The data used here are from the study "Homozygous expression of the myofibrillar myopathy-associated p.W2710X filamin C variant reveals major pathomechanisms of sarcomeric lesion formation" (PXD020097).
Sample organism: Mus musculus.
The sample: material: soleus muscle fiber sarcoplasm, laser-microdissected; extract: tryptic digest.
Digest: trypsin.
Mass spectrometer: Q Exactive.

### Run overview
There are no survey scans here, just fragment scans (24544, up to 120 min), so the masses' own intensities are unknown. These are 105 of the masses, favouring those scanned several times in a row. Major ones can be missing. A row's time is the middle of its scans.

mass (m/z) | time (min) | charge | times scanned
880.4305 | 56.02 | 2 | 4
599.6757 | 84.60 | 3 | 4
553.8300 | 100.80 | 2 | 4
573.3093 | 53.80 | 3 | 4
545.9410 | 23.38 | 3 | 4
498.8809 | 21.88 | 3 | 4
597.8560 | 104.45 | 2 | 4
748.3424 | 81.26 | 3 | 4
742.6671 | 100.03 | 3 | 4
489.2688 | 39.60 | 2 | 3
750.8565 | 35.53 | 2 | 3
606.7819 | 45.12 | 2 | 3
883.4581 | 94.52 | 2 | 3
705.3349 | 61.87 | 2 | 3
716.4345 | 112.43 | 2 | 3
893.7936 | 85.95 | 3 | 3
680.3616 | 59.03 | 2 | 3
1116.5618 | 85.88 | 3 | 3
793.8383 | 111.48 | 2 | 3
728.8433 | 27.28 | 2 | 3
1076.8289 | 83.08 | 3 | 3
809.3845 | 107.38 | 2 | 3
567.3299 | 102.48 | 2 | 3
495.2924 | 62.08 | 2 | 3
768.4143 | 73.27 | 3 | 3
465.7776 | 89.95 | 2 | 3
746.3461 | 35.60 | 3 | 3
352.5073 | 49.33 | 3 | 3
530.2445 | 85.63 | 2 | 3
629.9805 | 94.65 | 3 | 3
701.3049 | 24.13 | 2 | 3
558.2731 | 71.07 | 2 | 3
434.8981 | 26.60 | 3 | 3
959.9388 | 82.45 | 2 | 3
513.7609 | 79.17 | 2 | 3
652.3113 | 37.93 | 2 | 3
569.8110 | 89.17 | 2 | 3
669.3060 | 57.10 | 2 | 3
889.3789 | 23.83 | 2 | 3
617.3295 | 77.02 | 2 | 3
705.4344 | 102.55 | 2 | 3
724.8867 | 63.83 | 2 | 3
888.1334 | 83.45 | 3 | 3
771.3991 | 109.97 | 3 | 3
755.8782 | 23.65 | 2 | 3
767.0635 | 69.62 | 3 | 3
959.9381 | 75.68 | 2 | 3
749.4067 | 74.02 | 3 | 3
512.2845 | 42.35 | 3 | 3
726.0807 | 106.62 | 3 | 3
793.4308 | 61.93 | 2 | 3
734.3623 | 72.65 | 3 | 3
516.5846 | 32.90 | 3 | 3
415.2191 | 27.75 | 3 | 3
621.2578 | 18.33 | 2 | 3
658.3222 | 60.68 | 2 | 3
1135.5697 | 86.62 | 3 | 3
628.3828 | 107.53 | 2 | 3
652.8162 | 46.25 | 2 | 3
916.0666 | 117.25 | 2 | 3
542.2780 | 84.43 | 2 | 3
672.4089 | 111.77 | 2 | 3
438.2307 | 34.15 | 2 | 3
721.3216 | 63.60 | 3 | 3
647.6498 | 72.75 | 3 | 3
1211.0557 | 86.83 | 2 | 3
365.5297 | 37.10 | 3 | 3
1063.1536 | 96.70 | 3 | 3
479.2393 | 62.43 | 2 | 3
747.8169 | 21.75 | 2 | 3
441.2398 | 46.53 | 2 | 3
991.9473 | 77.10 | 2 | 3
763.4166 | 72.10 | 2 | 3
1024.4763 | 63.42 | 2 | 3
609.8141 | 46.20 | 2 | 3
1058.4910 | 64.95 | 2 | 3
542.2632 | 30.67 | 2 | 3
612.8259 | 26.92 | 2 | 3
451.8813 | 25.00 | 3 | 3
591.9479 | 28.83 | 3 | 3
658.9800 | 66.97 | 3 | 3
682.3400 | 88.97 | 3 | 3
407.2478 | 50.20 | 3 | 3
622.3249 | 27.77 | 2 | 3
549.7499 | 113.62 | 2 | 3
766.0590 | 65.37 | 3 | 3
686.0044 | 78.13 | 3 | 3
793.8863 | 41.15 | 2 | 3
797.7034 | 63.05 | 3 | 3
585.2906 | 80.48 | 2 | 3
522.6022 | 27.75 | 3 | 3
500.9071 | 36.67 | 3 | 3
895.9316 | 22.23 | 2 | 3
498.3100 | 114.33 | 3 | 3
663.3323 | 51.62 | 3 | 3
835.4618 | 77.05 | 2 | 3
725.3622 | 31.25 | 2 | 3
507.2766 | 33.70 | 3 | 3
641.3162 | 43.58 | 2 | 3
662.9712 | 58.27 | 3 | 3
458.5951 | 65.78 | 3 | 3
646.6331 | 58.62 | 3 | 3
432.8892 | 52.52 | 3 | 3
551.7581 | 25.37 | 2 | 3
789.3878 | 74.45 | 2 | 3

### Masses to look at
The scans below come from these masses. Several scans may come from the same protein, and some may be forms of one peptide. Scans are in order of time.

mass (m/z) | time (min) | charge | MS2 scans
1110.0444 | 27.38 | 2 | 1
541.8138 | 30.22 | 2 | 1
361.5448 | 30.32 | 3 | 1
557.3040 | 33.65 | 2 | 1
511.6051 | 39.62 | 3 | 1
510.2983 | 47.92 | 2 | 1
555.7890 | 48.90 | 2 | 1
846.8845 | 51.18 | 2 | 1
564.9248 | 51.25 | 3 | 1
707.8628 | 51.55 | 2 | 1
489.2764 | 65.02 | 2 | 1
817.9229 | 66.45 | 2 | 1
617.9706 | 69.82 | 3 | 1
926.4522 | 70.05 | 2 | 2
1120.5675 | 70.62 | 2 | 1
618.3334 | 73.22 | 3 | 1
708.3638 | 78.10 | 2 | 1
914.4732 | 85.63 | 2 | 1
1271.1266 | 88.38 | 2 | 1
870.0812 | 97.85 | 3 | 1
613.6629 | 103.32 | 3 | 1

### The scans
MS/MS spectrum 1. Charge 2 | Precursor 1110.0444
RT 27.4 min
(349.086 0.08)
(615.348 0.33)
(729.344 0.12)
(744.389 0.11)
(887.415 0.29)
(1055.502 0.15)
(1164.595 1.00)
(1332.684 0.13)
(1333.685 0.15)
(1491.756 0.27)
Identified fragments: y(5) 615.348, b(6) 729.344, y(6) 744.389, b(8) 887.415, b(10) 1055.502, y(10) 1164.595, y(12) 1332.684, y(12) isotope 1333.685
What it could be:
1. KEENEVSAPAPPPEEPNKEK [0.90]
From: Myosin-binding protein C, slow-type (Mybpc1, Q6P6L5)

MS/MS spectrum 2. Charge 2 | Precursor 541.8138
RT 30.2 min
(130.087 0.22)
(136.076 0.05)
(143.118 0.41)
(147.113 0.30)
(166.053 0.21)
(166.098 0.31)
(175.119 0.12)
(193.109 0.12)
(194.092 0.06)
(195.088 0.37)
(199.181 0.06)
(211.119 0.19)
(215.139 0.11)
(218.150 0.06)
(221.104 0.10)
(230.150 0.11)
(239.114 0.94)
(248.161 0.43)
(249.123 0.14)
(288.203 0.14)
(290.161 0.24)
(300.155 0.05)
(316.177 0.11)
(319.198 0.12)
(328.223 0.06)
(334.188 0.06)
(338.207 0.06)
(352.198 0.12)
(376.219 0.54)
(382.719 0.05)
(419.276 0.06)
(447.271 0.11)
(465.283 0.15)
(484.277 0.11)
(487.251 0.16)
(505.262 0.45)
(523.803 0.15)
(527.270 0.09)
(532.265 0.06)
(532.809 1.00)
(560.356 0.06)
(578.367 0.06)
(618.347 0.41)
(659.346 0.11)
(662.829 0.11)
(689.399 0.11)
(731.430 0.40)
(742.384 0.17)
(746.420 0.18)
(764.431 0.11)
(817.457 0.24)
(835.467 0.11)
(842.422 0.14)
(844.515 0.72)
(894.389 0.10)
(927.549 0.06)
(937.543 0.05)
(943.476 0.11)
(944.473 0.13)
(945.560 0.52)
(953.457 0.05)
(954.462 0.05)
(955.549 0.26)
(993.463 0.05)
Identified fragments: y(1)-NH3 130.087, y(1) 147.113, a(2) 211.119, int(TL) 215.139, b(2)-H2O 221.104, y(2)-H2O 230.150, b(2) 239.114, y(2) 248.161, int(IEG) 300.155, y(3) 319.198, int(TLI) 328.223, b(3)-H2O 334.188, b(3) 352.198, y(4) 376.219, b(7)²⁺ 382.719, b(4)-H2O 447.271, b(4) 465.283, y(5)-H2O 487.251, y(5) 505.262, p-H2O²⁺ 532.809, b(5)-H2O 560.356, b(5) 578.367, y(6) 618.347, b(6)-H2O 689.399, y(7) 731.430, b(7)-H2O 746.420, b(7) 764.431, b(8)-H2O 817.457, b(8) 835.467, y(8) 844.515, y(9)-H2O 927.549, y(9) 945.560
What it could be:
1. HTLIIEGATK [0.99]
From: Myosin-binding protein C, slow-type (Mybpc1, Q6P6L5)

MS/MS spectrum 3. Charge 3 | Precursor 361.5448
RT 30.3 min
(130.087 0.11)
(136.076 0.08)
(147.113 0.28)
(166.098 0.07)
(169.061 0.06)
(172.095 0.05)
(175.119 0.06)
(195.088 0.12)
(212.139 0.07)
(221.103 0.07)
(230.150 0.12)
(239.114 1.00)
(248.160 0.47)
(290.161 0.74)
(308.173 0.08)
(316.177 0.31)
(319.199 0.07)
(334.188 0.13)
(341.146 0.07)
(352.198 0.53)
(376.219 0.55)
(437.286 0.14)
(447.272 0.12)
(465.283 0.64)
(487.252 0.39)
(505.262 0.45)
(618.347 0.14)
Same neutral mass as scan 2, at another charge and at about the same time. Shared peaks include that scan's b(3), b(4), y(1), y(2), y(3), y(4), y(5) and y(6).
Identified fragments: y(1)-NH3 130.087, y(1) 147.113, b(2)-H2O 221.103, y(2)-H2O 230.150, b(2) 239.114, y(2) 248.160, y(3) 319.199, b(3)-H2O 334.188, b(3) 352.198, y(4) 376.219, a(4) 437.286, b(4)-H2O 447.272, b(4) 465.283, y(5)-H2O 487.252, y(5) 505.262, y(6) 618.347
What it could be:
1. HTLIIEGATK [0.99]
From: Myosin-binding protein C, slow-type (Mybpc1, Q6P6L5)

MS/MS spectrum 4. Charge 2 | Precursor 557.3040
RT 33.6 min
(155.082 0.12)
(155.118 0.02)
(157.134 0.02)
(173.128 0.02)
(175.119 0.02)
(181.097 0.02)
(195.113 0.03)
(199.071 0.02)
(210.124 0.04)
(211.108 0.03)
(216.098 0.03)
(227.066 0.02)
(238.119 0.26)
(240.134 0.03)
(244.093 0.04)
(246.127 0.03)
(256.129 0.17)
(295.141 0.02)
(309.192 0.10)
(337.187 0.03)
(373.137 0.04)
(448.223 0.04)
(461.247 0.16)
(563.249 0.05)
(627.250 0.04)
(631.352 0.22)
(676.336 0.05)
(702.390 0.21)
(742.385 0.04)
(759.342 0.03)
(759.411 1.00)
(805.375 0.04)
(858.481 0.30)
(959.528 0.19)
Identified fragments: b(2) 155.082, y(1) 175.119, b(3)-H2O 238.119, b(3) 256.129, b(4)-H2O 337.187, y(5) 461.247, y(7) 631.352, y(8) 702.390, y(9)-NH3 742.385, y(9) 759.411, y(10) 858.481, y(11) 959.528
What it could be:
1. GPTVGAGLGAGTR [0.99]
From: Fat storage-inducing transmembrane protein 1 (Fitm1, Q91V79)

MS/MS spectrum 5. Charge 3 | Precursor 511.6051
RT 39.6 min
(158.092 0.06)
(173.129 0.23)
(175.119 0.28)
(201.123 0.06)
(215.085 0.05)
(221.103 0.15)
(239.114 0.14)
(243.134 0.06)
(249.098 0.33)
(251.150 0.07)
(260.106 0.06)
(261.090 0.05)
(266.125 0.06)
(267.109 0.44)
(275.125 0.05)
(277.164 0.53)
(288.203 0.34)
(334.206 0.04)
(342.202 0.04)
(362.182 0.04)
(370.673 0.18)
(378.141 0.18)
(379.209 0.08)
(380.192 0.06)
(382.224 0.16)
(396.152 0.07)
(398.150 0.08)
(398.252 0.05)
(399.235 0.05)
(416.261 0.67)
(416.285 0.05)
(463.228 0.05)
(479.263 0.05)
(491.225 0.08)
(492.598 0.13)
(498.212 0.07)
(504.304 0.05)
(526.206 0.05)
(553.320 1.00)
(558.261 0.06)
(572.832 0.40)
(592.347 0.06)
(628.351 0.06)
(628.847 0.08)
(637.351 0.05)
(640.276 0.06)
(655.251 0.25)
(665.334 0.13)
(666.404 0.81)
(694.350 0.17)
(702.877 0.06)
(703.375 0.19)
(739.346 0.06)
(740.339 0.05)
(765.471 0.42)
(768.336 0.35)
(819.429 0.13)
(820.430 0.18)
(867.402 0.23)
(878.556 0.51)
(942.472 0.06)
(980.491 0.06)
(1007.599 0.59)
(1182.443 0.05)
Identified fragments: nothing assigned
What it could be: no peptide assigned

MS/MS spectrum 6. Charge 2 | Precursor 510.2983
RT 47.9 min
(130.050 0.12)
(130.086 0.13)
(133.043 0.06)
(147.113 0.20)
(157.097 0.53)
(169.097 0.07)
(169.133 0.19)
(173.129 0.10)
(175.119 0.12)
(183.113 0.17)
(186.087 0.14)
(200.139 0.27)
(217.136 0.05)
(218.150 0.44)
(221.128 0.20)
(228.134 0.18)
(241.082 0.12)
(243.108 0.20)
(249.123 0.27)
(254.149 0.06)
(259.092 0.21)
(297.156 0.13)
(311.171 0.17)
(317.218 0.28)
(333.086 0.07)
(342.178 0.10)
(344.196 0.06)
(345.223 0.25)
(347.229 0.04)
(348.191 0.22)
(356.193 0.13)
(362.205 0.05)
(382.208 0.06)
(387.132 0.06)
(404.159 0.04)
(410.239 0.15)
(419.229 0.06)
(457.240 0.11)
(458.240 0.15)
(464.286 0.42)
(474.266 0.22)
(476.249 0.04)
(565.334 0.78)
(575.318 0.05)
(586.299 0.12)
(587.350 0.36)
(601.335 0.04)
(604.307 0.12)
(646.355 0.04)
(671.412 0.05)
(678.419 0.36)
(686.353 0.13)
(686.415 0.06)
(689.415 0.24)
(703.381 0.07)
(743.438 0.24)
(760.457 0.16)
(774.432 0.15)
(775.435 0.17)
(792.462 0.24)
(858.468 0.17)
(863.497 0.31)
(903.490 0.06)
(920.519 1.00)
Identified fragments: y(1)-NH3 130.086, y(1) 147.113, b(2) 157.097, int(AN) 186.087, a(3) 200.139, y(2) 218.150, int(TF-CO) 221.128, b(3) 228.134, int(GAN) 243.108, int(TF) 249.123, y(3) 317.218, b(4) 342.178, int(ITF-H2O) 344.196, int(TFV) 348.191, int(GANI) 356.193, int(ITF) 362.205, int(TFVA) 419.229, y(4) 464.286, int(NITF) 476.249, y(5) 565.334, y(6) 678.419, b(7)-NH3 686.353, b(7) 703.381, y(7)-NH3 775.435, y(7) 792.462, y(8) 863.497, y(9)-NH3 903.490, y(9) 920.519
What it could be:
1. VGANITFVAK [0.99]
From: Myosin-binding protein C, slow-type (Mybpc1, Q6P6L5)

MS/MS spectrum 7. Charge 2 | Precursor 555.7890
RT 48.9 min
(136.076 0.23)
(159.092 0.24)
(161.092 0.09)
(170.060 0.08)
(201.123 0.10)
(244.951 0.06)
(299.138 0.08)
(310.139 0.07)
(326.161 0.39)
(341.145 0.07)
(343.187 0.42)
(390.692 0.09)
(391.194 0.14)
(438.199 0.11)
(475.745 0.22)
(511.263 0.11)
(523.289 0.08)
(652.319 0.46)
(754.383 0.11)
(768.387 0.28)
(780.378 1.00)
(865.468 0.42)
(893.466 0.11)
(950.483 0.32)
Identified fragments: Imm-W 159.092, y(2) 161.092, int(PPD) 310.139, b(2)-NH3 326.161, int(PDQ) 341.145, b(2) 343.187, b(6)²⁺ 390.692, int(PPDQ) 438.199, b(8)²⁺ 475.745, b(9)²⁺ 511.263, b(5) 652.319, y(8) 768.387, b(6) 780.378, a(7) 865.468, b(7) 893.466, b(8) 950.483
What it could be:
1. WRPPDQIGAA [0.99]
From: Myosin-binding protein C, slow-type (Mybpc1, Q6P6L5)

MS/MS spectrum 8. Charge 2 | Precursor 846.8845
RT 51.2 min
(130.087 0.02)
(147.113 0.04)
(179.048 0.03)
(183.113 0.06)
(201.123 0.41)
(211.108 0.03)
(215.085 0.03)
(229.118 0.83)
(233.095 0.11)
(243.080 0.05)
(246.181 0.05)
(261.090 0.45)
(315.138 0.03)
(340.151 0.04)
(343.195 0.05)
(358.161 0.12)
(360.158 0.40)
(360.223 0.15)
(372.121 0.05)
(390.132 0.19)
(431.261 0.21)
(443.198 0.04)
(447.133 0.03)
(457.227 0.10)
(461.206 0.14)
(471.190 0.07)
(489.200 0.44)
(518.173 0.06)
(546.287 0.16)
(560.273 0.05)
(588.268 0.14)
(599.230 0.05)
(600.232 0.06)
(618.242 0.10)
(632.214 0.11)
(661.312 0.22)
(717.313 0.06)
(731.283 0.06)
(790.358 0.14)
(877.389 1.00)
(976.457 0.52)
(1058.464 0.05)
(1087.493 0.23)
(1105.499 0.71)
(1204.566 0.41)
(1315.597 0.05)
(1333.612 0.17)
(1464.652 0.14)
Identified fragments: y(1)-NH3 130.087, y(1) 147.113, a(2) 201.123, b(2)-H2O 211.108, b(2) 229.118, int(EM-CO) 233.095, int(EM-H2O) 243.080, y(2) 246.181, int(EM) 261.090, int(EVE-H2O) 340.151, y(3)-NH3 343.195, int(EVE) 358.161, b(3) 360.158, y(3) 360.223, int(EME-H2O) 372.121, int(EME) 390.132, y(4) 431.261, int(SEDD) 447.133, int(EVEV) 457.227, a(4) 461.206, b(4)-H2O 471.190, b(4) 489.200, y(5) 546.287, a(5) 560.273, b(5) 588.268, y(6) 661.312, b(6) 717.313, y(7) 790.358, y(8) 877.389, y(9) 976.457, y(10)-H2O 1087.493, y(10) 1105.499, y(11) 1204.566, y(12)-H2O 1315.597, y(12) 1333.612, y(13) 1464.652
What it could be:
1. VEMEVEVSEDDANVK [0.99]
From: Myosin-binding protein C, slow-type (Mybpc1, Q6P6L5)

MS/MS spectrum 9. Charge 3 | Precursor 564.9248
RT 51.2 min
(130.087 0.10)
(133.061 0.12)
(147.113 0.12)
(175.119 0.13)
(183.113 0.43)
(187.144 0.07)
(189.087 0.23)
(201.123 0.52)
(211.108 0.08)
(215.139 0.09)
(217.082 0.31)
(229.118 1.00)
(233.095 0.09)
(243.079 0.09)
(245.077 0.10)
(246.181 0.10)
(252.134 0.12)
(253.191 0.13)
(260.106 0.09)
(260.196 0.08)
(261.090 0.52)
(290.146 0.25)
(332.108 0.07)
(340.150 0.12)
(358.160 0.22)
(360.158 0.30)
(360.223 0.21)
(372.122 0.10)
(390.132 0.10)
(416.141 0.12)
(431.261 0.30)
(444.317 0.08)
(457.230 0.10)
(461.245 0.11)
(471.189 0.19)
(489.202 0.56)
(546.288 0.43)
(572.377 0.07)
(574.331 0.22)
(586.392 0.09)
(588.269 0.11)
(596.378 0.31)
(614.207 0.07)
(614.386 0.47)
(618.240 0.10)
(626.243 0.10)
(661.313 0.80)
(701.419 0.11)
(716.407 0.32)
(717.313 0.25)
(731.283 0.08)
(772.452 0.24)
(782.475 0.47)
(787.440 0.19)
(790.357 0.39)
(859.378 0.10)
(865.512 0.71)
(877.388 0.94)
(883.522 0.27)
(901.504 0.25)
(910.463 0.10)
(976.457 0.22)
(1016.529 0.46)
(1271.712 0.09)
The same neutral mass as scan 8, at another charge and at about the same time. The peaks in common include that scan's y(2), y(3), y(4), y(5), y(6), y(7), y(8) and y(9).
Identified fragments: y(1)-NH3 130.087, y(1) 147.113, int(SE-CO) 189.087, a(2) 201.123, b(2)-H2O 211.108, int(SE) 217.082, b(2) 229.118, int(EM-CO) 233.095, int(EM-H2O) 243.079, int(ED) 245.077, y(2) 246.181, int(EM) 261.090, int(SED) 332.108, int(EVE-H2O) 340.150, int(EVE) 358.160, b(3) 360.158, y(3) 360.223, int(EME-H2O) 372.122, int(EME) 390.132, int(DDAN) 416.141, y(4) 431.261, int(EVEV) 457.230, b(4)-H2O 471.189, b(4) 489.202, y(5) 546.288, b(5) 588.269, y(6) 661.313, b(6) 717.313, y(7) 790.357, y(8)-H2O 859.378, y(8) 877.388, y(9) 976.457
What it could be:
1. VEMEVEVSEDDANVK [0.99]
From: Myosin-binding protein C, slow-type (Mybpc1, Q6P6L5)

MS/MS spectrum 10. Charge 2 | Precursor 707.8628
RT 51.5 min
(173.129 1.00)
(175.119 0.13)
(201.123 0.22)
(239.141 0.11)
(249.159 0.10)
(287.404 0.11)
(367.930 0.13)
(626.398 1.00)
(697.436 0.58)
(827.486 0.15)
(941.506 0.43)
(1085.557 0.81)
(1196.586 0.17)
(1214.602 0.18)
Identified fragments: a(2) 173.129, y(1) 175.119, b(2) 201.123, y(5) 626.398, y(6) 697.436, y(8) 941.506, y(10) 1085.557, y(11)-H2O 1196.586, y(11) 1214.602
What it could be:
1. SLEGSDEAPLLQR [0.99]
From: Dystrophin (Dmd, P11531)

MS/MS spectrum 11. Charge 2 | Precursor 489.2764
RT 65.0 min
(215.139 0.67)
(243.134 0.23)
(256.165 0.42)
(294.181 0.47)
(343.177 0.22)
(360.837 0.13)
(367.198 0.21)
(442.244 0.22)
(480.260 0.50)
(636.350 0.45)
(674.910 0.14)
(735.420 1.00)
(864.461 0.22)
Identified fragments: a(2) 215.139, b(2) 243.134, int(VK[+27.9949]) 256.165, y(2) 294.181, int(K[+27.9949]W) 343.177, int(VK[+27.9949]W) 442.244, y(3) 480.260, y(4) 636.350, y(5) 735.420, y(6) 864.461
What it could be:
1. LEVK[+27.9949]WFK [0.90]
From: Myosin-binding protein C, slow-type (Mybpc1, Q6P6L5)

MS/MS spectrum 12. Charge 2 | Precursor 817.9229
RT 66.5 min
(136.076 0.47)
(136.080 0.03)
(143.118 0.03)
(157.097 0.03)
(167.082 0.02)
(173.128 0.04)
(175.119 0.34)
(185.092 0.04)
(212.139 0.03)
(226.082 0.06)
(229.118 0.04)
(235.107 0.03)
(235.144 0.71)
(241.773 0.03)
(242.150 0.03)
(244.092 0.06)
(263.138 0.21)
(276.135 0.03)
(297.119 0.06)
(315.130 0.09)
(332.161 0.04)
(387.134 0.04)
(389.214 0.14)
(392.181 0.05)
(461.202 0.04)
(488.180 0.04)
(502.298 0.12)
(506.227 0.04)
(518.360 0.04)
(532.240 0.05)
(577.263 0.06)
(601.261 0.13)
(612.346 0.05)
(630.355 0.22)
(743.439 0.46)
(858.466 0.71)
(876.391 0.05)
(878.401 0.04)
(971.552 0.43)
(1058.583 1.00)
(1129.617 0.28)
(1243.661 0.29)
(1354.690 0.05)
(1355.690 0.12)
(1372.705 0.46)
Identified fragments: Imm-Y 136.076, y(1) 175.119, int(EN-H2O) 226.082, int(VE) 229.118, a(2) 235.144, int(IQ) 242.150, int(EN) 244.092, b(2) 263.138, int(ENA-H2O) 297.119, int(ENA) 315.130, y(3) 389.214, b(3) 392.181, y(4) 502.298, b(4) 506.227, b(5) 577.263, y(5)-H2O 612.346, y(5) 630.355, y(6) 743.439, y(7) 858.466, y(8) 971.552, y(9) 1058.583, y(10) 1129.617, y(11) 1243.661, y(12)-H2O 1354.690, y(12)-NH3 1355.690, y(12) 1372.705
What it could be:
1. YVENASIDIQIVDR [0.99]
From: Myosin-binding protein C, slow-type (Mybpc1, Q6P6L5)

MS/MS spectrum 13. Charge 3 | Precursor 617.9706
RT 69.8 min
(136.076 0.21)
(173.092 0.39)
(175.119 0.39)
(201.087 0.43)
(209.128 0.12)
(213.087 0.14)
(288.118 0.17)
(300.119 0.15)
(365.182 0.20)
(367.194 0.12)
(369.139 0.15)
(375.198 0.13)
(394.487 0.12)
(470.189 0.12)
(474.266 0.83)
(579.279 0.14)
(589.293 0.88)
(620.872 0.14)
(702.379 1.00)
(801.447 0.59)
Identified fragments: Imm-Y 136.076, a(2) 173.092, y(1) 175.119, b(2) 201.087, int(PD) 213.087, b(3) 288.118, int(PDS) 300.119, y(3) 375.198, y(4) 474.266, y(5) 589.293, y(6) 702.379, y(7) 801.447
What it could be:
1. AESYPDSSTLVIDVAER [0.99]
From: Myosin-binding protein C, slow-type (Mybpc1, Q6P6L5)

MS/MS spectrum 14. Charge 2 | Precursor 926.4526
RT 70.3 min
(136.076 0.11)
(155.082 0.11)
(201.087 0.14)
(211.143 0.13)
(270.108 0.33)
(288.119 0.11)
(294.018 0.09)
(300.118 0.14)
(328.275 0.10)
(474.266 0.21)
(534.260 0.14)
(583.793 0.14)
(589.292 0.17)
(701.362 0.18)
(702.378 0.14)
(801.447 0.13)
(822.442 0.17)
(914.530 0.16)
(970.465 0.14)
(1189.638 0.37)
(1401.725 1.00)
The same neutral mass as scan 13, in a different charge state and at about the same time. The peaks in common include scan 13's b(2), b(3), y(4), y(5), y(6) and y(7).
Identified fragments: Imm-Y 136.076, b(2) 201.087, b(3)-H2O 270.108, b(3) 288.119, int(PDS) 300.118, y(4) 474.266, y(5) 589.292, y(13)²⁺ 701.362, y(6) 702.378, y(7) 801.447, y(8) 914.530, y(11) 1189.638, y(13) 1401.725
What it could be:
1. AESYPDSSTLVIDVAER [0.99]
From: Myosin-binding protein C, slow-type (Mybpc1, Q6P6L5)

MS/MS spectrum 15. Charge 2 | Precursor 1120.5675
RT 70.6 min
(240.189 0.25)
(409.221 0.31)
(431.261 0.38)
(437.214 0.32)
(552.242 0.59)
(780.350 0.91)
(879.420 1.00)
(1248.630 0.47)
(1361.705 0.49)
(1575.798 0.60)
Identified fragments: b(5) 552.242, b(7) 780.350, b(8) 879.420, y(12) 1361.705, y(14) 1575.798
What it could be:
1. NKDGHIN[+0.9840]VQELGDVM[+15.9949]KQLGK [0.55]
2. something unlisted [0.45]
From: Calm5 protein (Calm5, B9EI00), if the peptide is right

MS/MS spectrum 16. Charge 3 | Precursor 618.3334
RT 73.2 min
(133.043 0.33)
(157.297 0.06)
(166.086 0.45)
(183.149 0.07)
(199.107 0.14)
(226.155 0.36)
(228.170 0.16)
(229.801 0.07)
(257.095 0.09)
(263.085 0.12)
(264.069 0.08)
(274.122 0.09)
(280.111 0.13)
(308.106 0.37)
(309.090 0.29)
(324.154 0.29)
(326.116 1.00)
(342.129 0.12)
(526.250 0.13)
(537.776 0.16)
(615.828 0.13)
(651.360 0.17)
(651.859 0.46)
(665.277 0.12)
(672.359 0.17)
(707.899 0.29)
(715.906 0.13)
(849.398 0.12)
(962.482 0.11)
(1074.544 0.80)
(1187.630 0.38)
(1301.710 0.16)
Identified fragments: Imm-C(cam) 133.043, y(1) 166.086, b(2) 228.170, y(2)-H2O 308.106, int(PPE) 324.154, y(2) 326.116, int(PED) 342.129, int(PEDLA) 526.250, b(12)²⁺ 651.360, int(PPEPED) 665.277, b(13)²⁺ 707.899, b(12) 1301.710
What it could be:
1. VKPKPPEPEDLAIIC[+57.0215]F [0.90]
From: Long-chain-fatty-acid--CoA ligase 1 (Acsl1, P41216)

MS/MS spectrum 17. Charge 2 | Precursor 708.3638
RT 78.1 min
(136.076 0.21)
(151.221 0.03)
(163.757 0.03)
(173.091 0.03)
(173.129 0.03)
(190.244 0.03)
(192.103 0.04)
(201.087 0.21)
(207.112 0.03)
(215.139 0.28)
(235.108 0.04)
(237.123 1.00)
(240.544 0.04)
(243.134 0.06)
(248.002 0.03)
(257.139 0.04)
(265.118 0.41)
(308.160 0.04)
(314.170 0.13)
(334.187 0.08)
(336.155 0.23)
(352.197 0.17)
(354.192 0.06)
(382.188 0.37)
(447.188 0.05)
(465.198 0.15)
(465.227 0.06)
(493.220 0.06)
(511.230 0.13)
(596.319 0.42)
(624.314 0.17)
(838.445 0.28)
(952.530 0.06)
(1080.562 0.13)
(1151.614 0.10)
Identified fragments: Imm-Y 136.076, int(AE-CO) 173.091, int(AE) 201.087, int(YA-CO) 207.112, y(2) 215.139, int(YA) 235.108, a(2) 237.123, int(EI) 243.134, b(2) 265.118, a(3) 308.160, int(AEI) 314.170, y(3)-H2O 334.187, b(3) 336.155, y(3) 352.197, int(PFH) 382.188, b(4)-H2O 447.188, b(4) 465.198, int(EPFH) 511.230, y(5) 596.319, y(7) 838.445, y(9) 1080.562, y(10) 1151.614
What it could be:
1. TYAEILEPFHPV [0.99]
From: NADH dehydrogenase [ubiquinone] 1 subunit C2 (Ndufc2, Q9CQ54)

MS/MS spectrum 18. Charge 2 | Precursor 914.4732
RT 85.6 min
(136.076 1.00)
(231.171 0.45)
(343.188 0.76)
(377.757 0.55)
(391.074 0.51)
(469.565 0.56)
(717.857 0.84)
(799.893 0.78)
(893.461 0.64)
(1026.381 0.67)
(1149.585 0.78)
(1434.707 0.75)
Identified fragments: Imm-Y 136.076, y(2) 231.171, b(2) 343.188, b(14)²⁺ 717.857, b(7) 893.461, b(11) 1149.585, b(14) 1434.707
What it could be:
1. WRPPDQIGAAGLDGYVL [0.90]
From: Myosin-binding protein C, slow-type (Mybpc1, Q6P6L5)

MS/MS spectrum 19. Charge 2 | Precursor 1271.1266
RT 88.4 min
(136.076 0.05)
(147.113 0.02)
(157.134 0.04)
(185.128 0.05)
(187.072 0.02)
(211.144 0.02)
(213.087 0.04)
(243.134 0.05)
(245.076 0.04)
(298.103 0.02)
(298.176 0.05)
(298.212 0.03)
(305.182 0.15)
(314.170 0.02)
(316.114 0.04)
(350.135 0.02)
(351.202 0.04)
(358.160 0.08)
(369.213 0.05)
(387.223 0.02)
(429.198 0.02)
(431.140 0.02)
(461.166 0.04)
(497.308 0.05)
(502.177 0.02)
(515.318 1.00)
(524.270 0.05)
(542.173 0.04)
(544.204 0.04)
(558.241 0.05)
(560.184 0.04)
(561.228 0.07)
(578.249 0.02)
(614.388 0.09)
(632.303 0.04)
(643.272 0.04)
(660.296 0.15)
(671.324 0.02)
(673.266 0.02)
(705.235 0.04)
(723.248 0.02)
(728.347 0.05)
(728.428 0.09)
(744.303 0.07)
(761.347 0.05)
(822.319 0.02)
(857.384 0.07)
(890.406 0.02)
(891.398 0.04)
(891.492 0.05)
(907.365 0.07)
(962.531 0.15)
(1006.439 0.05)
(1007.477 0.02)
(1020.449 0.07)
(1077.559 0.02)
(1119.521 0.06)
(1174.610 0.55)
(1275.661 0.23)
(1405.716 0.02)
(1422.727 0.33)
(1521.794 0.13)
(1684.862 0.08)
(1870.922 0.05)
Identified fragments: Imm-Y 136.076, y(1) 147.113, a(2) 157.134, b(2) 185.128, int(EG) 187.072, int(PL) 211.144, int(PD) 213.087, int(IE) 243.134, int(ED) 245.076, int(EGE-H2O) 298.103, int(PLS) 298.176, b(3) 298.212, y(3) 305.182, int(EGE) 316.114, int(GEY) 350.135, int(IED) 358.160, int(PLSA) 369.213, int(EDEG) 431.140, y(5)-H2O 497.308, y(5) 515.318, b(5)-H2O 524.270, int(PDAYN) 561.228, y(6) 614.388, int(PDAYNV) 660.296, b(6) 671.324, b(7) 728.347, y(7) 728.428, b(8) 857.384, y(8) 891.492, y(9) 962.531, b(9) 1020.449, y(10) 1077.559, b(10) 1119.521, y(11) 1174.610, y(12) 1275.661, y(13) 1422.727, y(14) 1521.794, y(15) 1684.862, y(17) 1870.922
What it could be:
1. ALIEDEGEYVFTPDAYNVPLSAK [0.99]
From: Myosin-binding protein C, slow-type (Mybpc1, Q6P6L5)

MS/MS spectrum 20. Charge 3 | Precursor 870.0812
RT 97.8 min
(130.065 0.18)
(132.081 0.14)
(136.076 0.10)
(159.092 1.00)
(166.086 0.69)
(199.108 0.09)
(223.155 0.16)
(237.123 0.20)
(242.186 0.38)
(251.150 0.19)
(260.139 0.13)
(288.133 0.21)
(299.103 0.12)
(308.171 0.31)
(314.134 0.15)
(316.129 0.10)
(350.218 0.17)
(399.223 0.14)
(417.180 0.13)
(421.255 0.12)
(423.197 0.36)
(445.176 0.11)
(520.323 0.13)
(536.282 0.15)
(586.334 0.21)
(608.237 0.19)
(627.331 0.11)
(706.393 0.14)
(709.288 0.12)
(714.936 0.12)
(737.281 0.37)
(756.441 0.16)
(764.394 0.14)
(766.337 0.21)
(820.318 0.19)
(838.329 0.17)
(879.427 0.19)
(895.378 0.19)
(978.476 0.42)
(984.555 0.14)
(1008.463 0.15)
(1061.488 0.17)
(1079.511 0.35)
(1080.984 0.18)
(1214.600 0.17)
Identified fragments: Imm-Y 136.076, Imm-W 159.092, y(1) 166.086, int(IH-CO) 223.155, y(2) 237.123, b(2) 242.186, int(IH) 251.150, int(TW-CO) 260.139, int(TW) 288.133, int(GIH) 308.171, int(PES) 314.134, int(WE) 316.129, y(6)²⁺ 350.218, int(LDGI) 399.223, int(ETW) 417.180, int(GIHI) 421.255, int(DGIH) 423.197, int(PESM) 445.176, y(5) 586.334, int(PESMY) 608.237, int(PESMYE) 737.281, y(7) 756.441, b(8) 978.476, y(9) 984.555, b(9)-H2O 1061.488, b(9) 1079.511, y(11) 1214.600
What it could be:
1. LKPESMYETWEDDLDGIHIVAF [0.90]
From: Calsequestrin-1 (Casq1, O09165)

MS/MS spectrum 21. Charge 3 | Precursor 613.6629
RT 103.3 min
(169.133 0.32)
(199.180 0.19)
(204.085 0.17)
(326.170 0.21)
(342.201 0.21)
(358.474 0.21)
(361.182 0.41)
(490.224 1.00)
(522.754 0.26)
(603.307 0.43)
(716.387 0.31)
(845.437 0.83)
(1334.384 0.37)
Identified fragments: a(2) 199.180, int(PVE) 326.170, b(3) 342.201, y(3) 361.182, y(4) 490.224, y(5) 603.307, y(6) 716.387, y(7) 845.437
What it could be:
1. LLDVLEDPVELIEGER [0.90]
From: Calsequestrin-1 (Casq1, O09165)

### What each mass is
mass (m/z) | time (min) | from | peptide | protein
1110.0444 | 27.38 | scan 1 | KEENEVSAPAPPPEEPNKEK | Mybpc1
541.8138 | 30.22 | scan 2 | HTLIIEGATK | Mybpc1
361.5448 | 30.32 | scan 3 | HTLIIEGATK | Mybpc1
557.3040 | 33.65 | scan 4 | GPTVGAGLGAGTR | Fitm1
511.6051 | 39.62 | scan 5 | unknown | -
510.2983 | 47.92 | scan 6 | VGANITFVAK | Mybpc1
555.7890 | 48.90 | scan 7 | WRPPDQIGAA | Mybpc1
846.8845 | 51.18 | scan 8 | VEMEVEVSEDDANVK | Mybpc1
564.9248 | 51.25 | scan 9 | VEMEVEVSEDDANVK | Mybpc1
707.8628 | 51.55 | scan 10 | SLEGSDEAPLLQR | Dmd
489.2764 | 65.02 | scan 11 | LEVK[+27.9949]WFK | Mybpc1
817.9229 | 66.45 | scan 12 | YVENASIDIQIVDR | Mybpc1
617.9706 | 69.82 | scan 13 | AESYPDSSTLVIDVAER | Mybpc1
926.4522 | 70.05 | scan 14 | AESYPDSSTLVIDVAER | Mybpc1
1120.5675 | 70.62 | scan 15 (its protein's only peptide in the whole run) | NKDGHIN[+0.9840]VQELGDVM[+15.9949]KQLGK (uncertain) | Calm5, if the peptide is right (rests on one peptide)
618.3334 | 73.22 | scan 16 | VKPKPPEPEDLAIIC[+57.0215]F | Acsl1
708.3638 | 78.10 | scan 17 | TYAEILEPFHPV | Ndufc2
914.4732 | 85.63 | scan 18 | WRPPDQIGAAGLDGYVL | Mybpc1
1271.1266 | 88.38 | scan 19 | ALIEDEGEYVFTPDAYNVPLSAK | Mybpc1
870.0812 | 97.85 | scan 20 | LKPESMYETWEDDLDGIHIVAF | Casq1
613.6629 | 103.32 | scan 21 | LLDVLEDPVELIEGER | Casq1

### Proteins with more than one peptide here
- Scans 1, 2, 3, 6, 7, 8, 9, 11, 12, 13, 14, 18 and 19: 10 peptides of Myosin-binding protein C, slow-type (Mybpc1, Q6P6L5). These scans cover residues 7-26, 72-81, 282-288, 360-374, 399-408, 494-516, 576-592, 739-755 and 901-914 of its 1124 residues.
- Scans 20 and 21: 2 peptides of Calsequestrin-1 (Casq1, O09165). These scans cover residues 153-168 and 267-288 of its 405 residues.